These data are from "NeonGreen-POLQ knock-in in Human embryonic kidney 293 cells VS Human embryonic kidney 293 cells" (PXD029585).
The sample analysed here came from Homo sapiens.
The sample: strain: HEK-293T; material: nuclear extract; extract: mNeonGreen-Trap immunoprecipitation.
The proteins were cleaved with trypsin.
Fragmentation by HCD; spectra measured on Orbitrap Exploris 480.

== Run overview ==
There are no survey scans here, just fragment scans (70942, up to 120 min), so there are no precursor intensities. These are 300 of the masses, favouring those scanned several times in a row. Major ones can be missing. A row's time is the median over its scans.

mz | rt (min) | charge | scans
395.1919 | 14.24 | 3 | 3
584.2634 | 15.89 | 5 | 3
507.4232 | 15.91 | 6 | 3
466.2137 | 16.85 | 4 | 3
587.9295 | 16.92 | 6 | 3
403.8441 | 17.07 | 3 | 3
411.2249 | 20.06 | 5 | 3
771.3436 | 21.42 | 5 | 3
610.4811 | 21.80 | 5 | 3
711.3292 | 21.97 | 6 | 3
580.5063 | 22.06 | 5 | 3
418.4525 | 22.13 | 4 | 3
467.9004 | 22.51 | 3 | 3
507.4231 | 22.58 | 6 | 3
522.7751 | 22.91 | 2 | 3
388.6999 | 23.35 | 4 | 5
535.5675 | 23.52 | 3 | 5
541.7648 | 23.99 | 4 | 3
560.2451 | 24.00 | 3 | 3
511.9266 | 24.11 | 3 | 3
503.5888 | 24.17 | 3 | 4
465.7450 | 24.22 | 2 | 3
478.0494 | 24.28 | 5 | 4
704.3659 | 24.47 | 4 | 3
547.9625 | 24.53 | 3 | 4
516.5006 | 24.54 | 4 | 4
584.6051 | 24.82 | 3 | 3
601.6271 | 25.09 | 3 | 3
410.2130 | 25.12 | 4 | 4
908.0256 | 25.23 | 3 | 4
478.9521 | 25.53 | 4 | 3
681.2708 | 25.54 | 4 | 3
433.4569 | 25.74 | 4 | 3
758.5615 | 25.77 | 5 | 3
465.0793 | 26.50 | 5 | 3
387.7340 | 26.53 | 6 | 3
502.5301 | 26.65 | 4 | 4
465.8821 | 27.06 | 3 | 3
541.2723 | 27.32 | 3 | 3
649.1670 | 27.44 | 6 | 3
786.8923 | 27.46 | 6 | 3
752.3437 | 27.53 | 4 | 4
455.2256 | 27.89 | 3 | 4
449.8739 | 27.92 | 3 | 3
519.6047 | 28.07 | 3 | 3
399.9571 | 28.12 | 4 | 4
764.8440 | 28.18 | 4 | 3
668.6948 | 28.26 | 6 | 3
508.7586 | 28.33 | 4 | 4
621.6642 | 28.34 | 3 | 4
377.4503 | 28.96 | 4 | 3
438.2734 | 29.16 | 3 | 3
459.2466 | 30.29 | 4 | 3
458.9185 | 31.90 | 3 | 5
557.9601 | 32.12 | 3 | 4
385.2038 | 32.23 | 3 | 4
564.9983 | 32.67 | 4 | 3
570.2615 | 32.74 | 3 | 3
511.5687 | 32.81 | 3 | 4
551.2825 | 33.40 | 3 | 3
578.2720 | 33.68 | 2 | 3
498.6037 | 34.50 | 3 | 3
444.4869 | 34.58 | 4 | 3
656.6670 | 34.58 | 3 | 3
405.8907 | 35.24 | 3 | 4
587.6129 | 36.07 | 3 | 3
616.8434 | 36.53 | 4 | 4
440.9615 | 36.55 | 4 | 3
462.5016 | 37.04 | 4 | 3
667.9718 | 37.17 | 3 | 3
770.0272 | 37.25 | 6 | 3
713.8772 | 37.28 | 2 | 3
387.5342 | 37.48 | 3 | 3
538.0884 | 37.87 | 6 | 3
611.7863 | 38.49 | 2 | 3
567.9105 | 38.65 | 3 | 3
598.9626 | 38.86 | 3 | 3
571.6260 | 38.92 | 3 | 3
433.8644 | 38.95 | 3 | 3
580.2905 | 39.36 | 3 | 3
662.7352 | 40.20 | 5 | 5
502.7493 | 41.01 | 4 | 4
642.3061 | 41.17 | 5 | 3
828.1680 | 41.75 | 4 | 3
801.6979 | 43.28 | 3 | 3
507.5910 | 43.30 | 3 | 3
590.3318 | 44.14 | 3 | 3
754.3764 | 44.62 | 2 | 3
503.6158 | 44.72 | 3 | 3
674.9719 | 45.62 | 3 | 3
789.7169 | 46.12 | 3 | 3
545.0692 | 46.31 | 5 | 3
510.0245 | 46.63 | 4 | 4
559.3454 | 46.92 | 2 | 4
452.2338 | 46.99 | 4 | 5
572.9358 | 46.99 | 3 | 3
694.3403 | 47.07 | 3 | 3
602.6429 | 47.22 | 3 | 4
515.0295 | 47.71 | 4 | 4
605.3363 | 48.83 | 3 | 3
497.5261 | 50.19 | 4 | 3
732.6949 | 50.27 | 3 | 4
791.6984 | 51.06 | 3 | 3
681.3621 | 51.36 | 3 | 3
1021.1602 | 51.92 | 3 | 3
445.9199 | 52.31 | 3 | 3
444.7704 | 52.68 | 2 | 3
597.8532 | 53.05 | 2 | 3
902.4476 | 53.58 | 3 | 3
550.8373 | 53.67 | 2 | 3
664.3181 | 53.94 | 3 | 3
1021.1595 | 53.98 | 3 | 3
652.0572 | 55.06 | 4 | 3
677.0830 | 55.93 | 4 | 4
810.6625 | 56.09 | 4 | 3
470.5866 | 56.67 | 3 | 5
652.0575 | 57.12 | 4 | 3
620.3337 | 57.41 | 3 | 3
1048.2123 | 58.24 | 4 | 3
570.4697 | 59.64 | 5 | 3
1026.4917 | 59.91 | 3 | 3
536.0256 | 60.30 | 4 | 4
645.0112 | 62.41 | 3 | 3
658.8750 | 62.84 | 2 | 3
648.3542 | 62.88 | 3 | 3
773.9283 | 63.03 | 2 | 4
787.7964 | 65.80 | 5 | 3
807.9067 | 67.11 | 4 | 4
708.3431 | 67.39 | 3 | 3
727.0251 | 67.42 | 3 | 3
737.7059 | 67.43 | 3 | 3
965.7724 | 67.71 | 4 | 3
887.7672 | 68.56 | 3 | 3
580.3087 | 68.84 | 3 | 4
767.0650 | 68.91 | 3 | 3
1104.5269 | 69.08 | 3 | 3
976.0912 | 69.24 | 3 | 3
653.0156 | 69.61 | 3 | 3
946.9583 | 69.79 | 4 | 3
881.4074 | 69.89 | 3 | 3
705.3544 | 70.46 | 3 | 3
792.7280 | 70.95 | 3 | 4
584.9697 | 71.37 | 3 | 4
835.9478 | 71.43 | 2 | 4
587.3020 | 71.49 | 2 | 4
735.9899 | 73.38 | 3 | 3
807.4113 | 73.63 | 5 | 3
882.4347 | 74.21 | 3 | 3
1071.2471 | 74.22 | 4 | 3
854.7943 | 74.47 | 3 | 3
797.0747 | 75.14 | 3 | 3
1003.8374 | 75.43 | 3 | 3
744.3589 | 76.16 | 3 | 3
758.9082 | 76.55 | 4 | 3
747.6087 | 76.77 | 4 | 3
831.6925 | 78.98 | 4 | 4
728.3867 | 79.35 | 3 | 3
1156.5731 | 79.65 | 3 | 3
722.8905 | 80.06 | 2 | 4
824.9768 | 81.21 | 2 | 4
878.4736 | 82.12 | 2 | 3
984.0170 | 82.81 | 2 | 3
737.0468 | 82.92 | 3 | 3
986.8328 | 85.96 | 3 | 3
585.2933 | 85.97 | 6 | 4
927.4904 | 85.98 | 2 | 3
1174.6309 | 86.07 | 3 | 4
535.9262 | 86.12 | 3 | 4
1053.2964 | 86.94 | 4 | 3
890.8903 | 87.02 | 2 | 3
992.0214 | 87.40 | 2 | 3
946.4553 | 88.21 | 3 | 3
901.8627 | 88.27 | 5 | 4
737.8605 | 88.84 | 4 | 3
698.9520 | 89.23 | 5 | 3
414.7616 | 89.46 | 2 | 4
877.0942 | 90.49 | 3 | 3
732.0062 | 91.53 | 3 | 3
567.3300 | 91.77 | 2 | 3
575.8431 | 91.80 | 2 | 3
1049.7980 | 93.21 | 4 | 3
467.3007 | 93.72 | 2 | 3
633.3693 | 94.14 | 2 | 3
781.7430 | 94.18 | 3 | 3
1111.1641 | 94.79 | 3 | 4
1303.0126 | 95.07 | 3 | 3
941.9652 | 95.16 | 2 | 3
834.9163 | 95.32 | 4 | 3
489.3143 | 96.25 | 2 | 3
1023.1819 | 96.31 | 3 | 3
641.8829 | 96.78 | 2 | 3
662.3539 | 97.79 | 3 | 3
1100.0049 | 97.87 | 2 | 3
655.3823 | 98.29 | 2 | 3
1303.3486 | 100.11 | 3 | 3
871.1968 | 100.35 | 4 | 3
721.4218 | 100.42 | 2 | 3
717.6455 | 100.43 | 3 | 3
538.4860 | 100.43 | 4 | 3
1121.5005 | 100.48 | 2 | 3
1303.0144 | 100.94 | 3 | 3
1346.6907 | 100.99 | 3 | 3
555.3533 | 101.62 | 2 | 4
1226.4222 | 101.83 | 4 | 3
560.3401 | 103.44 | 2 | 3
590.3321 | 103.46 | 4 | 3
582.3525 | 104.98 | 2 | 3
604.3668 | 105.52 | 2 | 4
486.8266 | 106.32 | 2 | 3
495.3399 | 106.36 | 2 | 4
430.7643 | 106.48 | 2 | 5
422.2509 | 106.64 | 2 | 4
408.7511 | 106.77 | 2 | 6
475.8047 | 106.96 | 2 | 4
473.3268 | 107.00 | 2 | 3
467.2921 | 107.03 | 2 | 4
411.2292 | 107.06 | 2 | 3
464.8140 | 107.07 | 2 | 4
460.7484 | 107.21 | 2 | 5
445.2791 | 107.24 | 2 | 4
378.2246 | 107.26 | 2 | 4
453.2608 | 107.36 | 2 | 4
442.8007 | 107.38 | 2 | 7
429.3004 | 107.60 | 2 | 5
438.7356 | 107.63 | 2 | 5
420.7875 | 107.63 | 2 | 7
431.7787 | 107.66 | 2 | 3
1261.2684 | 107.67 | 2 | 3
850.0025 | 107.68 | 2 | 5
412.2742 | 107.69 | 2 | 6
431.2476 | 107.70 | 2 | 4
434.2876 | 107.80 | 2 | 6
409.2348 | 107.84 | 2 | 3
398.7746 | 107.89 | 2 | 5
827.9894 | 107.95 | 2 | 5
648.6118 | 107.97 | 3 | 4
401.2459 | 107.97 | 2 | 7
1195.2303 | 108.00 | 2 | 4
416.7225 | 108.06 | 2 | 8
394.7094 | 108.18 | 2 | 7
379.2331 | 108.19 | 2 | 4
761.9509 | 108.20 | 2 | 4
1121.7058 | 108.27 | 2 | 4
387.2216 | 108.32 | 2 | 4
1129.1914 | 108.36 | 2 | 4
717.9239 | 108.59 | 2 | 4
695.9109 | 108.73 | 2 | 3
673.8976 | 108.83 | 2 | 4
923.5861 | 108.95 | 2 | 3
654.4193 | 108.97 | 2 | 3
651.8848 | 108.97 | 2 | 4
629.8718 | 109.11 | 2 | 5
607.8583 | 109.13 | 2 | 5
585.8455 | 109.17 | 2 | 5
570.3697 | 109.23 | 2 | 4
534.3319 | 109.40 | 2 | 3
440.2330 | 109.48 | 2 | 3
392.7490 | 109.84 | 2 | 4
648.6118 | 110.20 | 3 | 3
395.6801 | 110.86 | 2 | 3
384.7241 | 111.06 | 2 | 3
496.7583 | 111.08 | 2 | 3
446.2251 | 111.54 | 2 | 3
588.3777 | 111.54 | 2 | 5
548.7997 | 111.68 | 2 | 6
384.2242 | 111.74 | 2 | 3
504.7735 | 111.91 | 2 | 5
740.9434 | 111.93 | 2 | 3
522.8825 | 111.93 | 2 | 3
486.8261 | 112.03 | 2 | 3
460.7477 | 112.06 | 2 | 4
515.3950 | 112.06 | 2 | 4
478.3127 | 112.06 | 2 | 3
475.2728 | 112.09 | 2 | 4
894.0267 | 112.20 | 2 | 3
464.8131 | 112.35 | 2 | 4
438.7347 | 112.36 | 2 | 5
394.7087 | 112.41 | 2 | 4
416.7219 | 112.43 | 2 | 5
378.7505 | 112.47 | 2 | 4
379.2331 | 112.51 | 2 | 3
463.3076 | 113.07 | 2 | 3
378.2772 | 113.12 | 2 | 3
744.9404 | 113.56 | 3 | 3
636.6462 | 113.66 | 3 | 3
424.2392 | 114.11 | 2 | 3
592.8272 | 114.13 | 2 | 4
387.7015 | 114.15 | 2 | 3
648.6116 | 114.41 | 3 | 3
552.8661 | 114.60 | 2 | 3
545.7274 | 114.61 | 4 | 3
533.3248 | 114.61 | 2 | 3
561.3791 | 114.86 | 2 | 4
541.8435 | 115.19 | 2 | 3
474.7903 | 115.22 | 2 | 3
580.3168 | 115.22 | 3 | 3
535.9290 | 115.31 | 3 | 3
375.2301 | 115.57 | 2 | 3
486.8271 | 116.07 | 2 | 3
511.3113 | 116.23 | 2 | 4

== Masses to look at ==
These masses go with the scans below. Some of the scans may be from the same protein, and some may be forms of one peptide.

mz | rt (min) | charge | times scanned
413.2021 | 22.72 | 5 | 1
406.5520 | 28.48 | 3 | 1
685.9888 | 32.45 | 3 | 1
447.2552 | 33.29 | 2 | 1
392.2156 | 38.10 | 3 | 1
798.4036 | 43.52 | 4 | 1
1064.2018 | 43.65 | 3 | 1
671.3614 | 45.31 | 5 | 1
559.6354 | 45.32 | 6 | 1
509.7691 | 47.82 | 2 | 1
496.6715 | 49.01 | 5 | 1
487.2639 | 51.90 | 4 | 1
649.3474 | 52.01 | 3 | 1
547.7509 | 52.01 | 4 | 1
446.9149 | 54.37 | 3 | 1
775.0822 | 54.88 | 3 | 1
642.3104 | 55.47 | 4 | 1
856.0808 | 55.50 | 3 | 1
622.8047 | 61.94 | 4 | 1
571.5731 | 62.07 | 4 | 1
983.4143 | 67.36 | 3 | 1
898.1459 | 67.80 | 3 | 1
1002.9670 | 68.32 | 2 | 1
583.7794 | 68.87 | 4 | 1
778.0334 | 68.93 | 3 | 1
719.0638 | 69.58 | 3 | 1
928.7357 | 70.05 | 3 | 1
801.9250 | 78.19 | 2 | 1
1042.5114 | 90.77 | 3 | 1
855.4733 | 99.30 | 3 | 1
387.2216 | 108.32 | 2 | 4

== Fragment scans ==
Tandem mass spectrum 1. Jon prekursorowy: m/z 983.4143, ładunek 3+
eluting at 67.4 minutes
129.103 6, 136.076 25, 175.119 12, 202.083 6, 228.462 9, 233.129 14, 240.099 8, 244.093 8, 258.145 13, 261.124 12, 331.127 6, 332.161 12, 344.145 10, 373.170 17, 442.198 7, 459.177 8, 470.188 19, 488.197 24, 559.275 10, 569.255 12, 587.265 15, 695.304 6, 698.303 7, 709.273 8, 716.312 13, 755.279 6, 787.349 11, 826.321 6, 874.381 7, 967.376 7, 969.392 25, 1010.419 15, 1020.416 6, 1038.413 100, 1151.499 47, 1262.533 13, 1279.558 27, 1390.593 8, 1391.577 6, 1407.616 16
Assignment: unidentified

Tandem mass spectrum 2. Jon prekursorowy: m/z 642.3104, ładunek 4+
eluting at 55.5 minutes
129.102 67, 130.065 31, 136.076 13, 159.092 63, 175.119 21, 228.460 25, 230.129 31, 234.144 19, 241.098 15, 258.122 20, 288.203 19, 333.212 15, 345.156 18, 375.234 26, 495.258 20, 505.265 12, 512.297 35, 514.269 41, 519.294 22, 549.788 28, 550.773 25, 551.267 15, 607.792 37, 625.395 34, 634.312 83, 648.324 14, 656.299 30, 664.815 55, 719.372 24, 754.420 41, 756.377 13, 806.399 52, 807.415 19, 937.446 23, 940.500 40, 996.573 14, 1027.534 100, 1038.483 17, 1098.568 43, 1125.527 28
Assignment: IKETHFDTQNNISTMSAEWVSK
ID confidence: 99%
Lower-ranked matches: none in contention
Interpreted peaks:
mz,ion
129.102,y1-H2O
159.092,immonium W
664.815,b11++
806.399,y7
607.792,b10++
656.299,b11-NH3++
1125.527,y10
550.773,b9++
719.372,y6
937.446,y8
519.294,y4
234.144,y2
1038.483,y9
333.212,y3
648.324,y5
Looks chimeric with: WASWELHSLR [z=2] - y1 175.119, b2 258.122, y2 288.203, b3 345.156, y3 375.234, y4 512.297, y6 754.420, y7 940.500, y8 1027.534, y9 1098.568

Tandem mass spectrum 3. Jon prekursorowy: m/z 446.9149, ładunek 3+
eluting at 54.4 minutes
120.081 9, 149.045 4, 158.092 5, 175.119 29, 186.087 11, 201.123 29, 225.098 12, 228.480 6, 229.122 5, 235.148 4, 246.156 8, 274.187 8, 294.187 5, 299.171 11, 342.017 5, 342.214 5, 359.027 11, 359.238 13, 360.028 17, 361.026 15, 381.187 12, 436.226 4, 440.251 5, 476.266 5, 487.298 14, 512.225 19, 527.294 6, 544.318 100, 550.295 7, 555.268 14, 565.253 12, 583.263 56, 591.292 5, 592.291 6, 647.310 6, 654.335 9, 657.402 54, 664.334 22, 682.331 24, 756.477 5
Assignment: HSVGMAVLGQLAR
ID confidence: 99%
Lower-ranked matches: none in contention
Interpreted peaks:
mz,ion
544.318,y5
583.263,b6
657.402,y6
175.119,y1
682.331,b7
512.225,b5
487.298,y4
555.268,a6
359.238,y3
225.098,b2
565.253,b6-H2O
381.187,b4
186.087,GQ internal
299.171,LGQ internal
654.335,a7
246.156,y2
527.294,y5-NH3
756.477,y7
158.092,y1-NH3
342.214,y3-NH3

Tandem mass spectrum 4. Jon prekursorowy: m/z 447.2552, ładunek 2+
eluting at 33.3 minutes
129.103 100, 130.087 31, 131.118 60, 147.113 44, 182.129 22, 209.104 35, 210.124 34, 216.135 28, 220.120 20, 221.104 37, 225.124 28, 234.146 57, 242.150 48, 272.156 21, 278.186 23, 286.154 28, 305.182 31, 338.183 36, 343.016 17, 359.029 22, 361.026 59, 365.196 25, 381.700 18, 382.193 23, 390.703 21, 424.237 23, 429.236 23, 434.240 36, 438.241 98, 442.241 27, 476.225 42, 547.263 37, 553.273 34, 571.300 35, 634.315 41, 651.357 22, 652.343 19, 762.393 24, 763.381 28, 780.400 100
Assignment: KSKTSGASK
ID confidence: 60%
Lower-ranked matches: anything else - 40%
Interpreted peaks:
mz,ion
129.103,y1-H2O
234.146,y2
147.113,y1
305.182,y3
130.087,y1-NH3
216.135,b2
225.124,y5++
365.196,b8-H2O++

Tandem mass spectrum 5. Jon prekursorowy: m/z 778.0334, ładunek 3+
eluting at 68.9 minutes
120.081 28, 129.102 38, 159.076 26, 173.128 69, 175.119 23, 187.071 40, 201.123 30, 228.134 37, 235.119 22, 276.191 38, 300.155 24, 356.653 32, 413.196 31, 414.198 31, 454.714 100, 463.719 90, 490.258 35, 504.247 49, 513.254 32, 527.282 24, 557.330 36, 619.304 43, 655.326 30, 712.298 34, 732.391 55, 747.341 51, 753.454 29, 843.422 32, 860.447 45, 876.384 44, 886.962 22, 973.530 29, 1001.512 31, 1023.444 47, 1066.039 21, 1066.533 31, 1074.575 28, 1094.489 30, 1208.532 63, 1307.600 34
Assignment: DTRSDHLTVVNAFEGWEEAR
ID confidence: 99%
Lower-ranked matches: none in contention
Interpreted peaks:
mz,ion
454.714,b8-H2O++
463.719,b8++
173.128,TV-CO internal
1208.532,y10
747.341,y6
1023.444,y8
876.384,y7
712.298,b6
1307.600,y11
356.653,b6++
513.254,b9++
413.196,b7++
1094.489,y9
201.123,TV internal
655.326,b12++
120.081,immonium F
175.119,y1
Looks chimeric with: DALNLAQM[Oxidation]QEQTLQLEQQSK [z=3] - b2 187.071, b3 300.155, b4 414.198, y4 490.258, b5 527.282, y5 619.304, y6 732.391, y7 860.447, y8 973.530, y9 1074.575

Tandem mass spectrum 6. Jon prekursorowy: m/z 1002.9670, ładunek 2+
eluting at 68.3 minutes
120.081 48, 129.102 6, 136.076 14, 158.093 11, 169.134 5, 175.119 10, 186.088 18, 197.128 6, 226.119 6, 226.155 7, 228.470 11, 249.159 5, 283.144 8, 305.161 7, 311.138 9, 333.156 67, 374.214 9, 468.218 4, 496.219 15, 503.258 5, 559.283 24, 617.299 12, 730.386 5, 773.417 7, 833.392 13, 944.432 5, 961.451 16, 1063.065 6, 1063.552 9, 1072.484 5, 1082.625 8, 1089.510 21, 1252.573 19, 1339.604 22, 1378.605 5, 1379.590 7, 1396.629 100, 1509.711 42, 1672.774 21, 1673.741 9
Assignment: NAFYIGSYQQCINEAQR
ID confidence: 99%
Lower-ranked matches: none in contention
Interpreted peaks:
mz,ion
1396.629,y12
333.156,b3
120.081,immonium F
1509.711,y13
1339.604,y11
1672.774,y14
1089.510,y9
1252.573,y10
186.088,b2
961.451,y8
496.219,b4
136.076,immonium Y
833.392,y7
617.299,y5
158.093,a2
175.119,y1
311.138,FY internal
374.214,y3
283.144,FY-CO internal
1379.590,y12-NH3
305.161,a3
503.258,y4
1378.605,y12-H2O
1072.484,y9-NH3
730.386,y6
944.432,y8-NH3

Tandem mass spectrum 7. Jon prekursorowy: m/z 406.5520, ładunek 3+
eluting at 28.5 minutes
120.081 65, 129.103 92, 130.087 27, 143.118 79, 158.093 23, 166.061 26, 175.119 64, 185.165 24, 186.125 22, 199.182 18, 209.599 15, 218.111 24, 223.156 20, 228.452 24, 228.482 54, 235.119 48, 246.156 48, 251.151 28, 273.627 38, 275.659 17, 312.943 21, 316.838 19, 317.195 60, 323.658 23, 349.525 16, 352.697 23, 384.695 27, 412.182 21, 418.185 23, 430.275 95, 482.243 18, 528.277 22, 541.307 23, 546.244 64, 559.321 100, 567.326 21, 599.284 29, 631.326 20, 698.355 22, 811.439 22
Assignment: M[Oxidation]RNQLELAAR
ID confidence: 99%
Lower-ranked matches: none in contention
Interpreted peaks:
mz,ion
559.321,y5
430.275,y4
175.119,y1
546.244,b4
317.195,y3
246.156,y2
273.627,b4++
418.185,b3
158.093,y1-NH3
541.307,y5-H2O
209.599,b3++

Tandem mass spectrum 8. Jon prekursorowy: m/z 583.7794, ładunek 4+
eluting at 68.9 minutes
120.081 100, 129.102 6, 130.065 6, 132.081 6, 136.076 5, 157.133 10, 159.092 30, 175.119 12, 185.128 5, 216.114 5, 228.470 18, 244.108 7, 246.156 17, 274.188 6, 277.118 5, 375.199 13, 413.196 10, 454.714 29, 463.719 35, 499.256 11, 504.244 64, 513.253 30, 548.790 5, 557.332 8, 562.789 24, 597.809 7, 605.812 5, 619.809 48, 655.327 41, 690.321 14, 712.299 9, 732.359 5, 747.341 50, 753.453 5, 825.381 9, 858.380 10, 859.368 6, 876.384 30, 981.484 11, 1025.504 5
The same neutral mass as scan 5, in a different charge state and at about the same time. Shared peaks include that scan's b6, b7++, b8++, b9++, b12++, y1, y6 and y7.
Assignment: DTRSDHLTVVNAFEGWEEAR
ID confidence: 99%
Lower-ranked matches: none in contention
Interpreted peaks:
mz,ion
120.081,immonium F
504.244,y4
747.341,y6
619.809,b11++
655.327,b12++
463.719,b8++
513.253,b9++
159.092,immonium W
876.384,y7
454.714,b8-H2O++
562.789,b10++
246.156,y2
690.321,y5
375.199,y3
175.119,y1
858.380,y7-H2O
413.196,b7++
712.299,b6
825.381,b7
244.108,y4-NH3++
277.118,FE internal
1025.504,b9

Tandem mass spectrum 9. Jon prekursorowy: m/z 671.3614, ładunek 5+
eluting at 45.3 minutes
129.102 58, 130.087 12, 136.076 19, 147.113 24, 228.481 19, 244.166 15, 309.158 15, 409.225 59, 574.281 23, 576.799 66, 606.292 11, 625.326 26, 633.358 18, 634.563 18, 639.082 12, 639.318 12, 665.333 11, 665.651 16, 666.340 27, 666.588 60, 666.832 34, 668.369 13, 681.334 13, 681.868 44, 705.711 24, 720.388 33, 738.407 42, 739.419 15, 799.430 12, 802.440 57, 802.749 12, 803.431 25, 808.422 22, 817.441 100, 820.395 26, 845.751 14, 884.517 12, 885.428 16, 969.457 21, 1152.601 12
Assignment: GPLRQTFTHNPLLQPGKDNPPNIPSSSSKPK
ID confidence: 90%
Lower-ranked matches: none in contention
Interpreted peaks:
mz,ion
817.441,y8
576.799,b10++
409.225,y8++
129.102,y1-H2O
802.440,b14++
681.868,b12++
738.407,b13++
720.388,y7
625.326,b11++
147.113,y1
705.711,b19+++
574.281,PSSSSK internal
808.422,b22+++
633.358,y6
244.166,y2
309.158,NPP internal
130.087,y1-NH3
1152.601,b10
799.430,y8-H2O

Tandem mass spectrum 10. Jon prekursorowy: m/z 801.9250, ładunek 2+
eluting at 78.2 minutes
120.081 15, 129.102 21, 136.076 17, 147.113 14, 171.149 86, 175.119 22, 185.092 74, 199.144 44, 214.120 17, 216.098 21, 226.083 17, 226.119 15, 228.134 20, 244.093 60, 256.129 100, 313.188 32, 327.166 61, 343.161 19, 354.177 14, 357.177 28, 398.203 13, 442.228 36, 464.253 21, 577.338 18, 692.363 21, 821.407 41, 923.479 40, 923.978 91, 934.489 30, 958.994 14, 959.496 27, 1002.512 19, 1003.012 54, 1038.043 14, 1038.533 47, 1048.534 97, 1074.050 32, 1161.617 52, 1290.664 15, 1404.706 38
Assignment: VVNEINIEDLCLTK
ID confidence: 99%
Lower-ranked matches: none in contention
Interpreted peaks:
mz,ion
1048.534,y9
171.149,a2
1161.617,y10
199.144,b2
821.407,y7
1404.706,y12
442.228,b4
313.188,b3
934.489,y8
357.177,NEI internal
464.253,y4
692.363,y6
129.102,y1-H2O
343.161,VNE internal
577.338,y5
1290.664,y11
147.113,y1

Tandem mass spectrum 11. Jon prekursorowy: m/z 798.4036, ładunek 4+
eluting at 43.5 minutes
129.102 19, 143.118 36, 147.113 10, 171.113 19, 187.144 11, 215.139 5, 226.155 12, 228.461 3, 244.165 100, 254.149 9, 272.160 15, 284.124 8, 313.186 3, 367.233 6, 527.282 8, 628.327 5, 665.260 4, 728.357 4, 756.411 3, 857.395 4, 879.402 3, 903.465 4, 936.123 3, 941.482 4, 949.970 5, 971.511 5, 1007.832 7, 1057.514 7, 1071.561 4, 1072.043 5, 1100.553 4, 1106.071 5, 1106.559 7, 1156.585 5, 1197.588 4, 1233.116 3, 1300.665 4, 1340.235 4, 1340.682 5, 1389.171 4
Assignment: AVTIANS[Phospho]PSKPSEKDSVVSLESQKTPADPK
ID confidence: 65%
Lower-ranked matches: AVTIANSPS[Phospho]KPSEKDSVVSLESQKTPADPK - 10%; AVTIANSPSKPSEKDS[Phospho]VVSLESQKTPADPK - 5%; anything else - 20%
Positional isomers that this scan does not fully resolve.
Interpreted peaks for the first candidate:
mz,ion
244.165,y2
143.118,a2
129.102,y1-H2O
171.113,b2
272.160,b3
226.155,y2-H2O
187.144,TI-CO internal
147.113,y1
254.149,b3-H2O
527.282,y5
284.124,PAD internal
367.233,b4-H2O
971.511,y9
215.139,TI internal
628.327,y6
1300.665,y12
1071.561,y20++
1100.553,y10
936.123,y26+++
313.186,PSK internal

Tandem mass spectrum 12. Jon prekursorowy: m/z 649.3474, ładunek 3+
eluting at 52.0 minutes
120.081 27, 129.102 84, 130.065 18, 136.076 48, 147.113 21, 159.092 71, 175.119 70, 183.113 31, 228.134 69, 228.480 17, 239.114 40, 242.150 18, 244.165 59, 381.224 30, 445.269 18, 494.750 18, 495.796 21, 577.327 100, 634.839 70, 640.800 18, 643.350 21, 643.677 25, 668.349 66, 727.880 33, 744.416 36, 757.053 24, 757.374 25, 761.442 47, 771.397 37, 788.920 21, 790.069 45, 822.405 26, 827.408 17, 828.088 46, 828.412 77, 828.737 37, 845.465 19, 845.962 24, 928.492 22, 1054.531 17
Assignment: QQLQLPLHPSWEASRR
ID confidence: 90%
Lower-ranked matches: none in contention
Interpreted peaks:
mz,ion
159.092,immonium W
175.119,y1
668.349,y11++
239.114,b2-H2O
643.677,precursor-NH3+++
845.962,y14++ isotope
788.920,y13++
643.350,precursor-H2O+++
845.465,y14++
494.750,y8++

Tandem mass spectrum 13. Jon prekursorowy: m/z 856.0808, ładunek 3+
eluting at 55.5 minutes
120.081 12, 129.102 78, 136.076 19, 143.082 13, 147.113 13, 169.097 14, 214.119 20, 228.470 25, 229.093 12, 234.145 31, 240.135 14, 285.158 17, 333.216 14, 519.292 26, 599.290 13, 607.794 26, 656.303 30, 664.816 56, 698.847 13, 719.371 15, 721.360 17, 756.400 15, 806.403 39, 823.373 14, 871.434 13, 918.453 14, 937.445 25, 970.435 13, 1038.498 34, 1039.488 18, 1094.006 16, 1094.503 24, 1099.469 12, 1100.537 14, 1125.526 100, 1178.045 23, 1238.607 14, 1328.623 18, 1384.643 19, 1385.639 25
The same neutral mass as scan 2, in a different charge state and at about the same time. The peaks in common include scan 2's y2, y3, y4, y6, y7, y8, y9 and y10.
Assignment: IKETHFDTQNNISTMSAEWVSK
ID confidence: 99%
Lower-ranked matches: none in contention
Interpreted peaks:
mz,ion
1125.526,y10
129.102,y1-H2O
664.816,b11++
806.403,y7
1038.498,y9
234.145,y2
656.303,b11-NH3++
519.292,y4
607.794,b10++
937.445,y8
1328.623,b11
721.360,b12++
719.371,y6
756.400,b6
1238.607,y11
1100.537,b9
333.216,y3
871.434,b7
147.113,y1
120.081,immonium F
229.093,NN internal

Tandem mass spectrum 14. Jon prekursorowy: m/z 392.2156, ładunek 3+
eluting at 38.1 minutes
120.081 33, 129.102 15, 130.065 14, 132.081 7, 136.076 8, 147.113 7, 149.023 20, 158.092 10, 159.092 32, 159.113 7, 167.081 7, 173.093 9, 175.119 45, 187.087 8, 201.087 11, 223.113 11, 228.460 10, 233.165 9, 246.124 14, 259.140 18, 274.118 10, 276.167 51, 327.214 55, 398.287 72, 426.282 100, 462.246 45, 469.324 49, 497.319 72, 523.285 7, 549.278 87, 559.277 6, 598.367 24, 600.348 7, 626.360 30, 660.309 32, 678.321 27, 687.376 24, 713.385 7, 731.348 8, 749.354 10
Assignment: RLGVAESWTR
ID confidence: 99%
Lower-ranked matches: none in contention
Interpreted peaks:
mz,ion
426.282,b4
549.278,y4
398.287,a4
497.319,b5
327.214,b3
276.167,y2
469.324,a5
175.119,y1
462.246,y3
660.309,y5-H2O
159.092,immonium W
626.360,b6
678.321,y5
598.367,a6
259.140,y2-NH3
246.124,SW-CO internal
201.087,AE internal
223.113,y3-NH3++
274.118,SW internal
158.092,y1-NH3
749.354,y6
173.093,AE-CO internal
731.348,y6-H2O

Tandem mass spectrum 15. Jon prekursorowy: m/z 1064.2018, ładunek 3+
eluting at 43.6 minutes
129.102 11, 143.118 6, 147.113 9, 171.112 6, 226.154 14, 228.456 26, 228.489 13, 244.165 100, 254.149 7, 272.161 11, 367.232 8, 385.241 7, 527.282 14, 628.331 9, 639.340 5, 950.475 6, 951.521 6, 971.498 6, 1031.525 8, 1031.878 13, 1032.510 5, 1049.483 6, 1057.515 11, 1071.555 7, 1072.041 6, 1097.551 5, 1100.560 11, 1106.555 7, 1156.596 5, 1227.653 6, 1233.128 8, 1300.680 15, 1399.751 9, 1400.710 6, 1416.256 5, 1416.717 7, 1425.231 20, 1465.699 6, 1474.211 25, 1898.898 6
Assignment: AVTIANS[Phospho]PSKPSEKDSVVSLESQKTPADPK
ID confidence: 85%
Lower-ranked matches: anything else - 15%
Interpreted peaks:
mz,ion
244.165,y2
1474.211,b28++
1425.231,b28-H3PO4++
1300.680,y12
527.282,y5
226.154,y2-H2O
272.161,b3
129.102,y1-H2O
1100.560,y10
1399.751,y13
147.113,y1
628.331,y6
1233.128,b24-H3PO4++
1031.525,precursor-H3PO4+++
367.232,b4-H2O
254.149,b3-H2O
1071.555,y20++
385.241,b4
1416.717,b27++
1227.653,y23++
143.118,a2
1049.483,b10
971.498,y9
171.112,b2
1465.699,b28-NH3++
951.521,b10-H3PO4
639.340,b7-H3PO4

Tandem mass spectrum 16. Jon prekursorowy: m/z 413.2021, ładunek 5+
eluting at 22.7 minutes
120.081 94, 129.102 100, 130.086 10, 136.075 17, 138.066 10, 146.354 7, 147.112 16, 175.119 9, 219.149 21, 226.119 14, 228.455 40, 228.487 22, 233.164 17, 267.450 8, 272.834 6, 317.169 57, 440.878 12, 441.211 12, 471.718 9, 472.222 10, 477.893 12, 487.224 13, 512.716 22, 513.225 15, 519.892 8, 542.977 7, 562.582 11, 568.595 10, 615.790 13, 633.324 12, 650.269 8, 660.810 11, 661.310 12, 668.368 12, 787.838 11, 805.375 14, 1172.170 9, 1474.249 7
Assignment: VFLKEDTGETHGDTRNDK
ID confidence: 90%
Lower-ranked matches: none in contention
Interpreted peaks:
mz,ion
129.102,y1-H2O
120.081,immonium F
317.169,y5++
219.149,a2
147.112,y1
805.375,y7
487.224,DTRN internal
633.324,y5
787.838,y14++
472.222,y8++ isotope
130.086,y1-NH3
471.718,y8++

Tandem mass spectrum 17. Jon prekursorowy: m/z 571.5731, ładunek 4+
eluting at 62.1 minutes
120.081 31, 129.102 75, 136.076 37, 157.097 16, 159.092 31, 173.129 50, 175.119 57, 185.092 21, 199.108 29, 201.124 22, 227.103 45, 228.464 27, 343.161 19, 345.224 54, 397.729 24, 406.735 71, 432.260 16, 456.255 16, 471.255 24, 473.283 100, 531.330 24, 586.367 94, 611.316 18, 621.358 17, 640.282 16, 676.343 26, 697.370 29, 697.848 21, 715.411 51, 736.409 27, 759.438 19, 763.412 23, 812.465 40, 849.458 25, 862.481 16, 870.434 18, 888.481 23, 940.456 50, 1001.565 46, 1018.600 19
Assignment: KFGVVLDEIKPSSAPELQAVR
ID confidence: 99%
Lower-ranked matches: none in contention
Interpreted peaks:
mz,ion
473.283,y4
586.367,y5
129.102,GV-CO internal
406.735,y7++
175.119,y1
345.224,y3
715.411,y6
1001.565,b9
227.103,PE internal
812.465,y7
120.081,immonium F
199.108,PE-CO internal
736.409,b14++
849.458,b16++
531.330,b5
397.729,y7-H2O++
888.481,b8
185.092,PS internal
343.161,PSSA internal
759.438,b7
456.255,y4-NH3
432.260,b4
157.097,GV internal

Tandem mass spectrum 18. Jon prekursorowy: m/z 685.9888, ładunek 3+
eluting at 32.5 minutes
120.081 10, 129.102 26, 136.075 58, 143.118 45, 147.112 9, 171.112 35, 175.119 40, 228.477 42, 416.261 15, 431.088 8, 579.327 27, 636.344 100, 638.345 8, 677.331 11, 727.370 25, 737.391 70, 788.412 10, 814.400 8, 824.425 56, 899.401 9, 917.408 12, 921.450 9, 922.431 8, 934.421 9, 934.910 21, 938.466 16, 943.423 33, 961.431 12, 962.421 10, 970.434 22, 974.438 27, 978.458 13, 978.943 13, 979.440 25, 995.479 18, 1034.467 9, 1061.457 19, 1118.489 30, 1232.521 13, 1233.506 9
Assignment: VAAERAESCGSGNSTGYQIR
ID confidence: 99%
Lower-ranked matches: none in contention
Interpreted peaks:
mz,ion
636.344,y5
737.391,y6
136.075,immonium Y
824.425,y7
143.118,a2
175.119,y1
171.112,b2
943.423,y18++
1118.489,b12
974.438,b10
579.327,y4
979.440,y19++ isotope
727.370,b7
970.434,y19-NH3++
934.910,y18-NH3++
1061.457,b11
995.479,y9
938.466,y8
416.261,y3
978.458,y9-NH3
1232.521,b13
978.943,y19++
917.408,b9
921.450,y8-NH3
934.421,y18-H2O++
899.401,b9-H2O
814.400,b8

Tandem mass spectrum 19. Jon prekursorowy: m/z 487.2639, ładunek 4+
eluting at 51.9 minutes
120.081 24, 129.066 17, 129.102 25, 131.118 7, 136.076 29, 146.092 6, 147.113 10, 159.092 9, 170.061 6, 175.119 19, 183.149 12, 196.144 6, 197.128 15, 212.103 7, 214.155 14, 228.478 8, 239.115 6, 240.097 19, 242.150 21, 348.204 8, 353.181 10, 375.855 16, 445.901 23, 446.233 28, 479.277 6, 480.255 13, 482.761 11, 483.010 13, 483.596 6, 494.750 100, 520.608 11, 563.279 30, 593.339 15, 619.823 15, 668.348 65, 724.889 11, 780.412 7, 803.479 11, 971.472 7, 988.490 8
The same neutral mass as scan 12, in a different charge state and at about the same time. The peaks in common include that scan's y1, y8++ and y11++.
Assignment: QQLQLPLHPSWEASRR
ID confidence: 90%
Lower-ranked matches: none in contention
Interpreted peaks:
mz,ion
494.750,y8++
668.348,y11++
563.279,y9++
446.233,y11+++ isotope
445.901,y11+++
242.150,QL internal
175.119,y1
240.097,b2-NH3
375.855,y9+++
593.339,b5-H2O
619.823,y10++
214.155,QL-CO internal
480.255,b4-H2O
483.010,precursor-NH3++++
724.889,y12++
482.761,precursor-H2O++++
803.479,b7-H2O
353.181,b3-NH3
159.092,immonium W
988.490,y8
348.204,PLH internal
971.472,y8-NH3
780.412,y13-NH3++
483.596,y12+++
239.115,b2-H2O

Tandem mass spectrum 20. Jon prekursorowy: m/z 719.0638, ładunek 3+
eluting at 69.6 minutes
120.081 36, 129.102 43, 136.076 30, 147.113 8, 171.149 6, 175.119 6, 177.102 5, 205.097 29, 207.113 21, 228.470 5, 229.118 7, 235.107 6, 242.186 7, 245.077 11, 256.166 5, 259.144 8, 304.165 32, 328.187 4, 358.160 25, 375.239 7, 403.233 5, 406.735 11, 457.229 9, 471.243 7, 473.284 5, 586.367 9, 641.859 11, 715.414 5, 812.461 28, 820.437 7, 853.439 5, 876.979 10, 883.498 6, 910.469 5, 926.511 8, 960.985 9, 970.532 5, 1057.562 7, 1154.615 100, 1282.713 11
Compared with scan 17, this peptide measures about 128.09 Da lighter. Recurring here: scan 17's y1, y4, y5, y6, y7 and y7++. Moved by the same mass: that scan's b4 to 304.165 (b3 here), b5 to 403.233 (b4 here).
Assignment: FGVVLDEIKPSSAPELQAVR
ID confidence: 99%
Lower-ranked matches: none in contention
Interpreted peaks:
mz,ion
1154.615,y11
120.081,immonium F
304.165,b3
205.097,b2
812.461,y7
358.160,LDE internal
1282.713,y12
245.077,DE internal
641.859,y12++
406.735,y7++
876.979,y16++
457.229,VLDE internal
586.367,y5
926.511,y17++
1057.562,y10
471.243,LDEI internal
242.186,IK internal
229.118,LD internal
375.239,a4
820.437,y15++
883.498,y8
175.119,y1
177.102,a2
970.532,y9
715.414,y6
403.233,b4
256.166,GVV internal
473.284,y4
328.187,VLD internal

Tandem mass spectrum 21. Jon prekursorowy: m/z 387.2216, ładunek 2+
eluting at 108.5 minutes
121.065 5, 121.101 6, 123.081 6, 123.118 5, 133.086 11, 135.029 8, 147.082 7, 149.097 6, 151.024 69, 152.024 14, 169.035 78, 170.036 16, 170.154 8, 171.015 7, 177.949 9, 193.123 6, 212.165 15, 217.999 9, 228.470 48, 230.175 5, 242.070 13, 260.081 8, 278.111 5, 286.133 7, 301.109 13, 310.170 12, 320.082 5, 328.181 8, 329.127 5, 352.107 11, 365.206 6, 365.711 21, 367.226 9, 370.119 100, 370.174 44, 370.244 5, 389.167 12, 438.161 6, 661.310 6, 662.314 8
Assignment: no confident match

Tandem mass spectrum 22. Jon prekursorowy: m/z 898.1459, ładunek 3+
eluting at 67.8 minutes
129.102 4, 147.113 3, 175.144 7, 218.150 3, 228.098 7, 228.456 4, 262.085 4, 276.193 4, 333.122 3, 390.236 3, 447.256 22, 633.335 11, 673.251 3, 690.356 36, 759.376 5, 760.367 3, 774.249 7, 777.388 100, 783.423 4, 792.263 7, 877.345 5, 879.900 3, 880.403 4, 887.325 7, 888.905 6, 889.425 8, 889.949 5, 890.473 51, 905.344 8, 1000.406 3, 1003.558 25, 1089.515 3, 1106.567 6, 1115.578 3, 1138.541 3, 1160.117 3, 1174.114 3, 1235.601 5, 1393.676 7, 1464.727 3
Assignment: AVVHMDERREEQIVQLLNSVQAK
ID confidence: 60%
Lower-ranked matches: anything else - 40%
Interpreted peaks:
mz,ion
129.102,y1-H2O
1174.114,b20++
147.113,y1
218.150,y2
1115.578,b19-H2O++

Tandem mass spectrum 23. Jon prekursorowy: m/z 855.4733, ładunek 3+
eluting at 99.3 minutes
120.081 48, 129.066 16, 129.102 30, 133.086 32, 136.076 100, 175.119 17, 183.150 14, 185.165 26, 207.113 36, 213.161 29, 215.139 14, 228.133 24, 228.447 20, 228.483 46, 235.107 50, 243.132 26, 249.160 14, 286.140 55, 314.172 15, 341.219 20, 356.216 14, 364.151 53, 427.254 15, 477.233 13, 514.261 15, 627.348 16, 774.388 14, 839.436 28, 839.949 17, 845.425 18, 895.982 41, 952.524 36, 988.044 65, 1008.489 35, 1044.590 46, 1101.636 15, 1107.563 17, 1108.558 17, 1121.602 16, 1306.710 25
Assignment: YAELLAIIEELGKEIRPTYAGSK
ID confidence: 90%
Lower-ranked matches: none in contention
Interpreted peaks:
mz,ion
136.076,immonium Y
988.044,y18++
364.151,b3
235.107,b2
1044.590,y19++
895.982,y16++
952.524,y17++
207.113,a2
129.102,y1-H2O
839.436,y15++
243.132,EL internal
1306.710,y12
1121.602,y10
129.066,AG internal
427.254,AELL internal
314.172,AEL internal
215.139,EL-CO internal
356.216,ELL internal
477.233,b4

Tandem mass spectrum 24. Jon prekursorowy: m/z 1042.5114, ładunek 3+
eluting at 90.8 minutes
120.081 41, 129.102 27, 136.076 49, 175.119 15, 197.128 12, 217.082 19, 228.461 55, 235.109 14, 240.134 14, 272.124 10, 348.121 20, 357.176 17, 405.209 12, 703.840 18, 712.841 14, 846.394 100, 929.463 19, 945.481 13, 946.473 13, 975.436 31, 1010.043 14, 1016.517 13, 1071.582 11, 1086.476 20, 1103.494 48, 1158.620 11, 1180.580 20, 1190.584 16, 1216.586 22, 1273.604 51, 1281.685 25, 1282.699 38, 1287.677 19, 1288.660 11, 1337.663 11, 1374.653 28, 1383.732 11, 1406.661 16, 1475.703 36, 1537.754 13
Assignment: SEMIEKPLFDFSLITTGIQEPQTDETR
ID confidence: 99%
Lower-ranked matches: none in contention
Interpreted peaks:
mz,ion
846.394,y7
1273.604,y11
1103.494,y9
120.081,immonium F
1475.703,y13
975.436,y8
1374.653,y12
1216.586,y10
348.121,b3
1086.476,y9-NH3
1180.580,b21-NH3++
217.082,b2
703.840,b12-H2O++
1190.584,b10
1406.661,b12-H2O
175.119,y1
235.109,FS internal
712.841,b12++
1537.754,b13
946.473,b17-H2O++
405.209,y3
1337.663,b11

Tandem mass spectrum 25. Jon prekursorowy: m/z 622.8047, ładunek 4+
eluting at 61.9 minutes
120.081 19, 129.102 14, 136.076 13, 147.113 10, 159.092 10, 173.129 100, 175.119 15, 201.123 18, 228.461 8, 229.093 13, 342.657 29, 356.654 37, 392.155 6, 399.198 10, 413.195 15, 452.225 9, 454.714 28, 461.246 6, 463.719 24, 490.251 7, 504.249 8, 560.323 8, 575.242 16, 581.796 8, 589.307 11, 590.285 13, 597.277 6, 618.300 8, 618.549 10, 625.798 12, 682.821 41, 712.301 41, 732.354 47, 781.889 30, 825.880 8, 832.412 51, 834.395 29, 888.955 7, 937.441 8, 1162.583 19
Against scan 8, this peptide measures about 156.10 Da heavier. The peaks in common include scan 8's b6, b7++, b8++ and y1.
Assignment: DTRSDHLTVVNAFEGWEEARR
ID confidence: 99%
Lower-ranked matches: none in contention
Interpreted peaks:
mz,ion
173.129,TV-CO internal
832.412,y14++
732.354,y12++
682.821,y11++
712.301,b6
356.654,b6++
781.889,y13++
454.714,b8-H2O++
463.719,b8++
120.081,immonium F
201.123,TV internal
575.242,b5
413.195,b7++
175.119,y1
590.285,y9++
625.798,y10++
618.549,precursor-NH3++++
159.092,immonium W
452.225,y7++
504.249,b9-H2O++
618.300,precursor-H2O++++
888.955,y15++

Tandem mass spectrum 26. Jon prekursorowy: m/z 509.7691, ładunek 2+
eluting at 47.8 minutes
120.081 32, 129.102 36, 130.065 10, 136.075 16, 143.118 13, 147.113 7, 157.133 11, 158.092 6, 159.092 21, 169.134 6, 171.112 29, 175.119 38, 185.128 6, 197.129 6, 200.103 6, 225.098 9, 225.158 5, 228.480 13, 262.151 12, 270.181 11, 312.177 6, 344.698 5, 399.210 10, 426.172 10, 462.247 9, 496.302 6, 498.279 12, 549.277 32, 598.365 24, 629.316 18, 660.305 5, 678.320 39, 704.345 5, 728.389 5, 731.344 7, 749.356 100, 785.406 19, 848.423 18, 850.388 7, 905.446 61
Against scan 14, this peptide measures about 156.10 Da lighter. Recurring here: scan 14's y1, y3, y4, y5 and y6. Moved by the same mass: scan 14's b3 to 171.112 (b2 here), b4 to 270.181 (b3 here).
Assignment: LGVAESWTR
ID confidence: 99%
Lower-ranked matches: none in contention
Interpreted peaks:
mz,ion
749.356,y6
905.446,y8
678.320,y5
175.119,y1
549.277,y4
171.112,b2
159.092,immonium W
848.423,y7
143.118,a2
270.181,b3
462.247,y3
731.344,y6-H2O
158.092,y1-NH3
660.305,y5-H2O
Looks chimeric with: LAQANGWGVMVSHR [z=3] - b2 185.128, y2 312.177, y3 399.210, y4 498.279, y5 629.316, y6 728.389, y7 785.406

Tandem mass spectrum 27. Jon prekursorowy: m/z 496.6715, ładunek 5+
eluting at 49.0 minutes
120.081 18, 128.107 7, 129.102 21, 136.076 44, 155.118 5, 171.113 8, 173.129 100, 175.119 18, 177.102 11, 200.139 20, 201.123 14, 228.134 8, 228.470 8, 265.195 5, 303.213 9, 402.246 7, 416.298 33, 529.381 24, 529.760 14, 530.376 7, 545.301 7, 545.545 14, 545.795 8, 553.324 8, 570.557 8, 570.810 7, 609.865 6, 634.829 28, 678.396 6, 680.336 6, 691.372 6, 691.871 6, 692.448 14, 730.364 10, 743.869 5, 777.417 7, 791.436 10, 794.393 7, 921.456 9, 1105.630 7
Assignment: SITPNEKQPEHLGLDQYIIKR
ID confidence: 99%
Lower-ranked matches: none in contention
Interpreted peaks:
mz,ion
173.129,a2
136.076,immonium Y
416.298,y3
529.381,y4
200.139,y3-NH3++
175.119,y1
201.123,b2
692.448,y5
791.436,y13++
303.213,y2
171.113,LG internal
553.324,y9++
402.246,y6-NH3++
1105.630,y9
609.865,y10++
678.396,y11++
265.195,y4++

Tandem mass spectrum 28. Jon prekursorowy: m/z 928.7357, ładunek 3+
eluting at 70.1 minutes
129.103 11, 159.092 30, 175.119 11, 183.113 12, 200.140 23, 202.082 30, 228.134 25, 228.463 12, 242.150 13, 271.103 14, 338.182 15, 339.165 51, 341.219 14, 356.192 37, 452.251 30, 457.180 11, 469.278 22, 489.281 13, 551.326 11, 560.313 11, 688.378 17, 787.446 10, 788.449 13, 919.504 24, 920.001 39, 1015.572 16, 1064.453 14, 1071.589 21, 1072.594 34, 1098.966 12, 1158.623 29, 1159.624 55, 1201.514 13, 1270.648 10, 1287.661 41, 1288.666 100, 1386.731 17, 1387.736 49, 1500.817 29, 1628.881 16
Assignment: NSSWLSEGTGGFSSWHMNNSNGNWK
ID confidence: 60%
Lower-ranked matches: anything else - 40%
Interpreted peaks:
mz,ion
202.082,b2
159.092,immonium W
271.103,b3-H2O
1064.453,y9
1201.514,y10
1098.966,y20++
457.180,b4-H2O
129.103,y1-H2O

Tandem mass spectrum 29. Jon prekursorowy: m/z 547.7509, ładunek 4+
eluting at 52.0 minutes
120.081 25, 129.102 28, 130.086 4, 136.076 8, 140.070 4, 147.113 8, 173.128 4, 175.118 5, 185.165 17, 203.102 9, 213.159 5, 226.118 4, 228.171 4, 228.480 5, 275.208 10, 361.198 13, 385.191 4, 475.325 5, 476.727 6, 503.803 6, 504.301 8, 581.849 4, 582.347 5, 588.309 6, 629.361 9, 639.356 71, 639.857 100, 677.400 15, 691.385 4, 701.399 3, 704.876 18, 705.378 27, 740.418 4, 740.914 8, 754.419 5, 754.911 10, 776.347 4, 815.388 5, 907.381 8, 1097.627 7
Assignment: TESEAREIEHVMYHDWR
ID confidence: 90%
Lower-ranked matches: none in contention
Interpreted peaks:
mz,ion
361.198,y2
203.102,a2
907.381,y6
136.076,immonium Y
175.118,y1
776.347,y5

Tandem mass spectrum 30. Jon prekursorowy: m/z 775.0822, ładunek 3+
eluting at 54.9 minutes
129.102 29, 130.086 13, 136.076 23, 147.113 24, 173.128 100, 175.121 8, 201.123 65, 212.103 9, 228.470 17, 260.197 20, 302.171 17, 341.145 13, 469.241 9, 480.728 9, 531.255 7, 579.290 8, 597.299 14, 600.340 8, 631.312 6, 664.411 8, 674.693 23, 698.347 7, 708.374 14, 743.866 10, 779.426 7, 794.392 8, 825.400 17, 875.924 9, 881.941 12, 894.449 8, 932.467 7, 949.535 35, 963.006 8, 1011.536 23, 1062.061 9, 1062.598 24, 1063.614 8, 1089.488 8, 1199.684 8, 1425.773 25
Against scan 27, this peptide measures about 156.10 Da lighter. Recurring here: scan 27's b2. Shifted by that mass, divided by the ion's charge: that scan's y2 to 147.113 (y1 here), y3 to 260.197 (y2 here), y9 to 949.535 (y8 here), y11++ to 600.340 (y10++ here).
Assignment: SITPNEKQPEHLGLDQYIIK
ID confidence: 99%
Lower-ranked matches: none in contention
Interpreted peaks:
mz,ion
173.128,a2
201.123,b2
949.535,y8
129.102,y1-H2O
1425.773,y12
147.113,y1
674.693,y17+++
1011.536,y17++
136.076,immonium Y
260.197,y2
302.171,b3
597.299,PNEKQ internal
708.374,y18+++
130.086,y1-NH3
341.145,PNE internal
1062.061,y18++
212.103,PN internal
469.241,PNEK internal
894.449,b16++
963.006,y16++
1199.684,y10
600.340,y10++
779.426,y6
631.312,b11++

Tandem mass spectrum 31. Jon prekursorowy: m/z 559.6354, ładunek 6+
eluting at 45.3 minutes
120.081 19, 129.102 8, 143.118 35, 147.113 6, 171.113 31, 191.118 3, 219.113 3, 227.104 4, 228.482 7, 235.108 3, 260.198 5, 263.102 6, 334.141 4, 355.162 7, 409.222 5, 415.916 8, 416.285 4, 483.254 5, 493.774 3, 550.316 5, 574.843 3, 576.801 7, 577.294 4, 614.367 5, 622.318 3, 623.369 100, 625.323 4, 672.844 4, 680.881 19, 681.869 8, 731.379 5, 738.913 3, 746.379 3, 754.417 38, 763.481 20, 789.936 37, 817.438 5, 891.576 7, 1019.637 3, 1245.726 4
Same neutral mass as scan 9, in a different charge state and at about the same time. Recurring here: scan 9's b10++, b11++, b12++, y1, y8 and y8++.
Assignment: GPLRQTFTHNPLLQPGKDNPPNIPSSSSKPK
ID confidence: 60%
Lower-ranked matches: anything else - 40%
Interpreted peaks:
mz,ion
120.081,immonium F
129.102,y1-H2O
681.869,b12++
576.801,b10++
147.113,y1
817.438,y8
409.222,y8++
625.323,b11++
Looks chimeric with: VAFDPEQKPLHGVLK [z=3] - b2 171.113, y2 260.198, y4 416.285, y7 763.481, y8 891.576, y9 1019.637, y11 1245.726

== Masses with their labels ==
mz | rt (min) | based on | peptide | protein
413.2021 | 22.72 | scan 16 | VFLKEDTGETHGDTRNDK | SRFBP1
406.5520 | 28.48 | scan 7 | M[Oxidation]RNQLELAAR | OXA1L
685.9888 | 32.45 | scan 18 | VAAERAESCGSGNSTGYQIR | DHX36
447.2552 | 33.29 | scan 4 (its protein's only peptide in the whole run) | KSKTSGASK (uncertain) | CHD8, if the peptide is right (rests on one peptide)
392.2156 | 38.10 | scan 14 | RLGVAESWTR | PTRH1
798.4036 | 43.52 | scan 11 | AVTIANS[Phospho]PSKPSEKDSVVSLESQKTPADPK (uncertain) | SRFBP1, if the peptide is right
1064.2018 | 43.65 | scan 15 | AVTIANS[Phospho]PSKPSEKDSVVSLESQKTPADPK | SRFBP1
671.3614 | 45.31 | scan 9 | GPLRQTFTHNPLLQPGKDNPPNIPSSSSKPK | OXA1L
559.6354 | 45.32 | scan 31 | GPLRQTFTHNPLLQPGKDNPPNIPSSSSKPK (uncertain) | OXA1L, if the peptide is right
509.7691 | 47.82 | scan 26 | LGVAESWTR | PTRH1
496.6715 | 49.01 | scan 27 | SITPNEKQPEHLGLDQYIIKR | MICU1
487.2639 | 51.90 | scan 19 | QQLQLPLHPSWEASRR | SRFBP1
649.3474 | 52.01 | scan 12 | QQLQLPLHPSWEASRR | SRFBP1
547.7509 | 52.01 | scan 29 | TESEAREIEHVMYHDWR | MRPS34
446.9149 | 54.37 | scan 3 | HSVGMAVLGQLAR | PTRH1
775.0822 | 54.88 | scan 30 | SITPNEKQPEHLGLDQYIIK | MICU1
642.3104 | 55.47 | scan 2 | IKETHFDTQNNISTMSAEWVSK | DHX36
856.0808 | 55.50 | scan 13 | IKETHFDTQNNISTMSAEWVSK | DHX36
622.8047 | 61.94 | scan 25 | DTRSDHLTVVNAFEGWEEARR | DHX36
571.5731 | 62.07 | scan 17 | KFGVVLDEIKPSSAPELQAVR | COPE
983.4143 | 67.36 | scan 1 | unknown | -
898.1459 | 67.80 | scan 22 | AVVHMDERREEQIVQLLNSVQAK (uncertain) | DHX36, if the peptide is right
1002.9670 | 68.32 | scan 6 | NAFYIGSYQQCINEAQR | COPE
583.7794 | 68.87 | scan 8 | DTRSDHLTVVNAFEGWEEAR | DHX36
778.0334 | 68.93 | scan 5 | DTRSDHLTVVNAFEGWEEAR | DHX36
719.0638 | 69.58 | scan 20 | FGVVLDEIKPSSAPELQAVR | COPE
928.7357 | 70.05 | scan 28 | NSSWLSEGTGGFSSWHMNNSNGNWK (uncertain) | ZNF106, if the peptide is right
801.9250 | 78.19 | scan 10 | VVNEINIEDLCLTK | CISD2
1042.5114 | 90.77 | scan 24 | SEMIEKPLFDFSLITTGIQEPQTDETR | ZNF106
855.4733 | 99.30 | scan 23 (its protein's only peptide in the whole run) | YAELLAIIEELGKEIRPTYAGSK | CDK2AP1 (rests on one peptide)
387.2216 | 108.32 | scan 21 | unknown | -

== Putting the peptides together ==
- Scans 2, 5, 8, 13, 18 and 25: 4 peptides of ATP-dependent DNA/RNA helicase DHX36 (DHX36, Q9H2U1). These scans cover residues 276-295, 572-593 and 751-771 of its 1008 residues. Scan 22 may belong here too.
- Scans 3, 14 and 26: 3 peptides of Peptidyl-tRNA hydrolase (PTRH1, Q86Y79). These scans cover residues 46-68 of its 214 residues.
- Scans 6, 17 and 20: 3 peptides of Coatomer subunit epsilon (COPE, O14579). These scans cover residues 24-40 and 65-85 of its 308 residues.
- Scans 7 and 9: 2 peptides of Mitochondrial inner membrane protein OXA1L (OXA1L, Q15070). These scans cover residues 385-425 of its 435 residues. Scan 31 may belong here too.
- Scans 12, 15, 16 and 19: 3 peptides of Serum response factor-binding protein 1 (SRFBP1, Q8NEF9). These scans cover residues 197-226, 313-330 and 394-409 of its 429 residues. Scan 11 may belong here too.
- Scans 27 and 30: 2 peptides of Calcium uptake protein 1, mitochondrial (MICU1, Q9BPX6). These scans cover residues 155-175 of its 476 residues.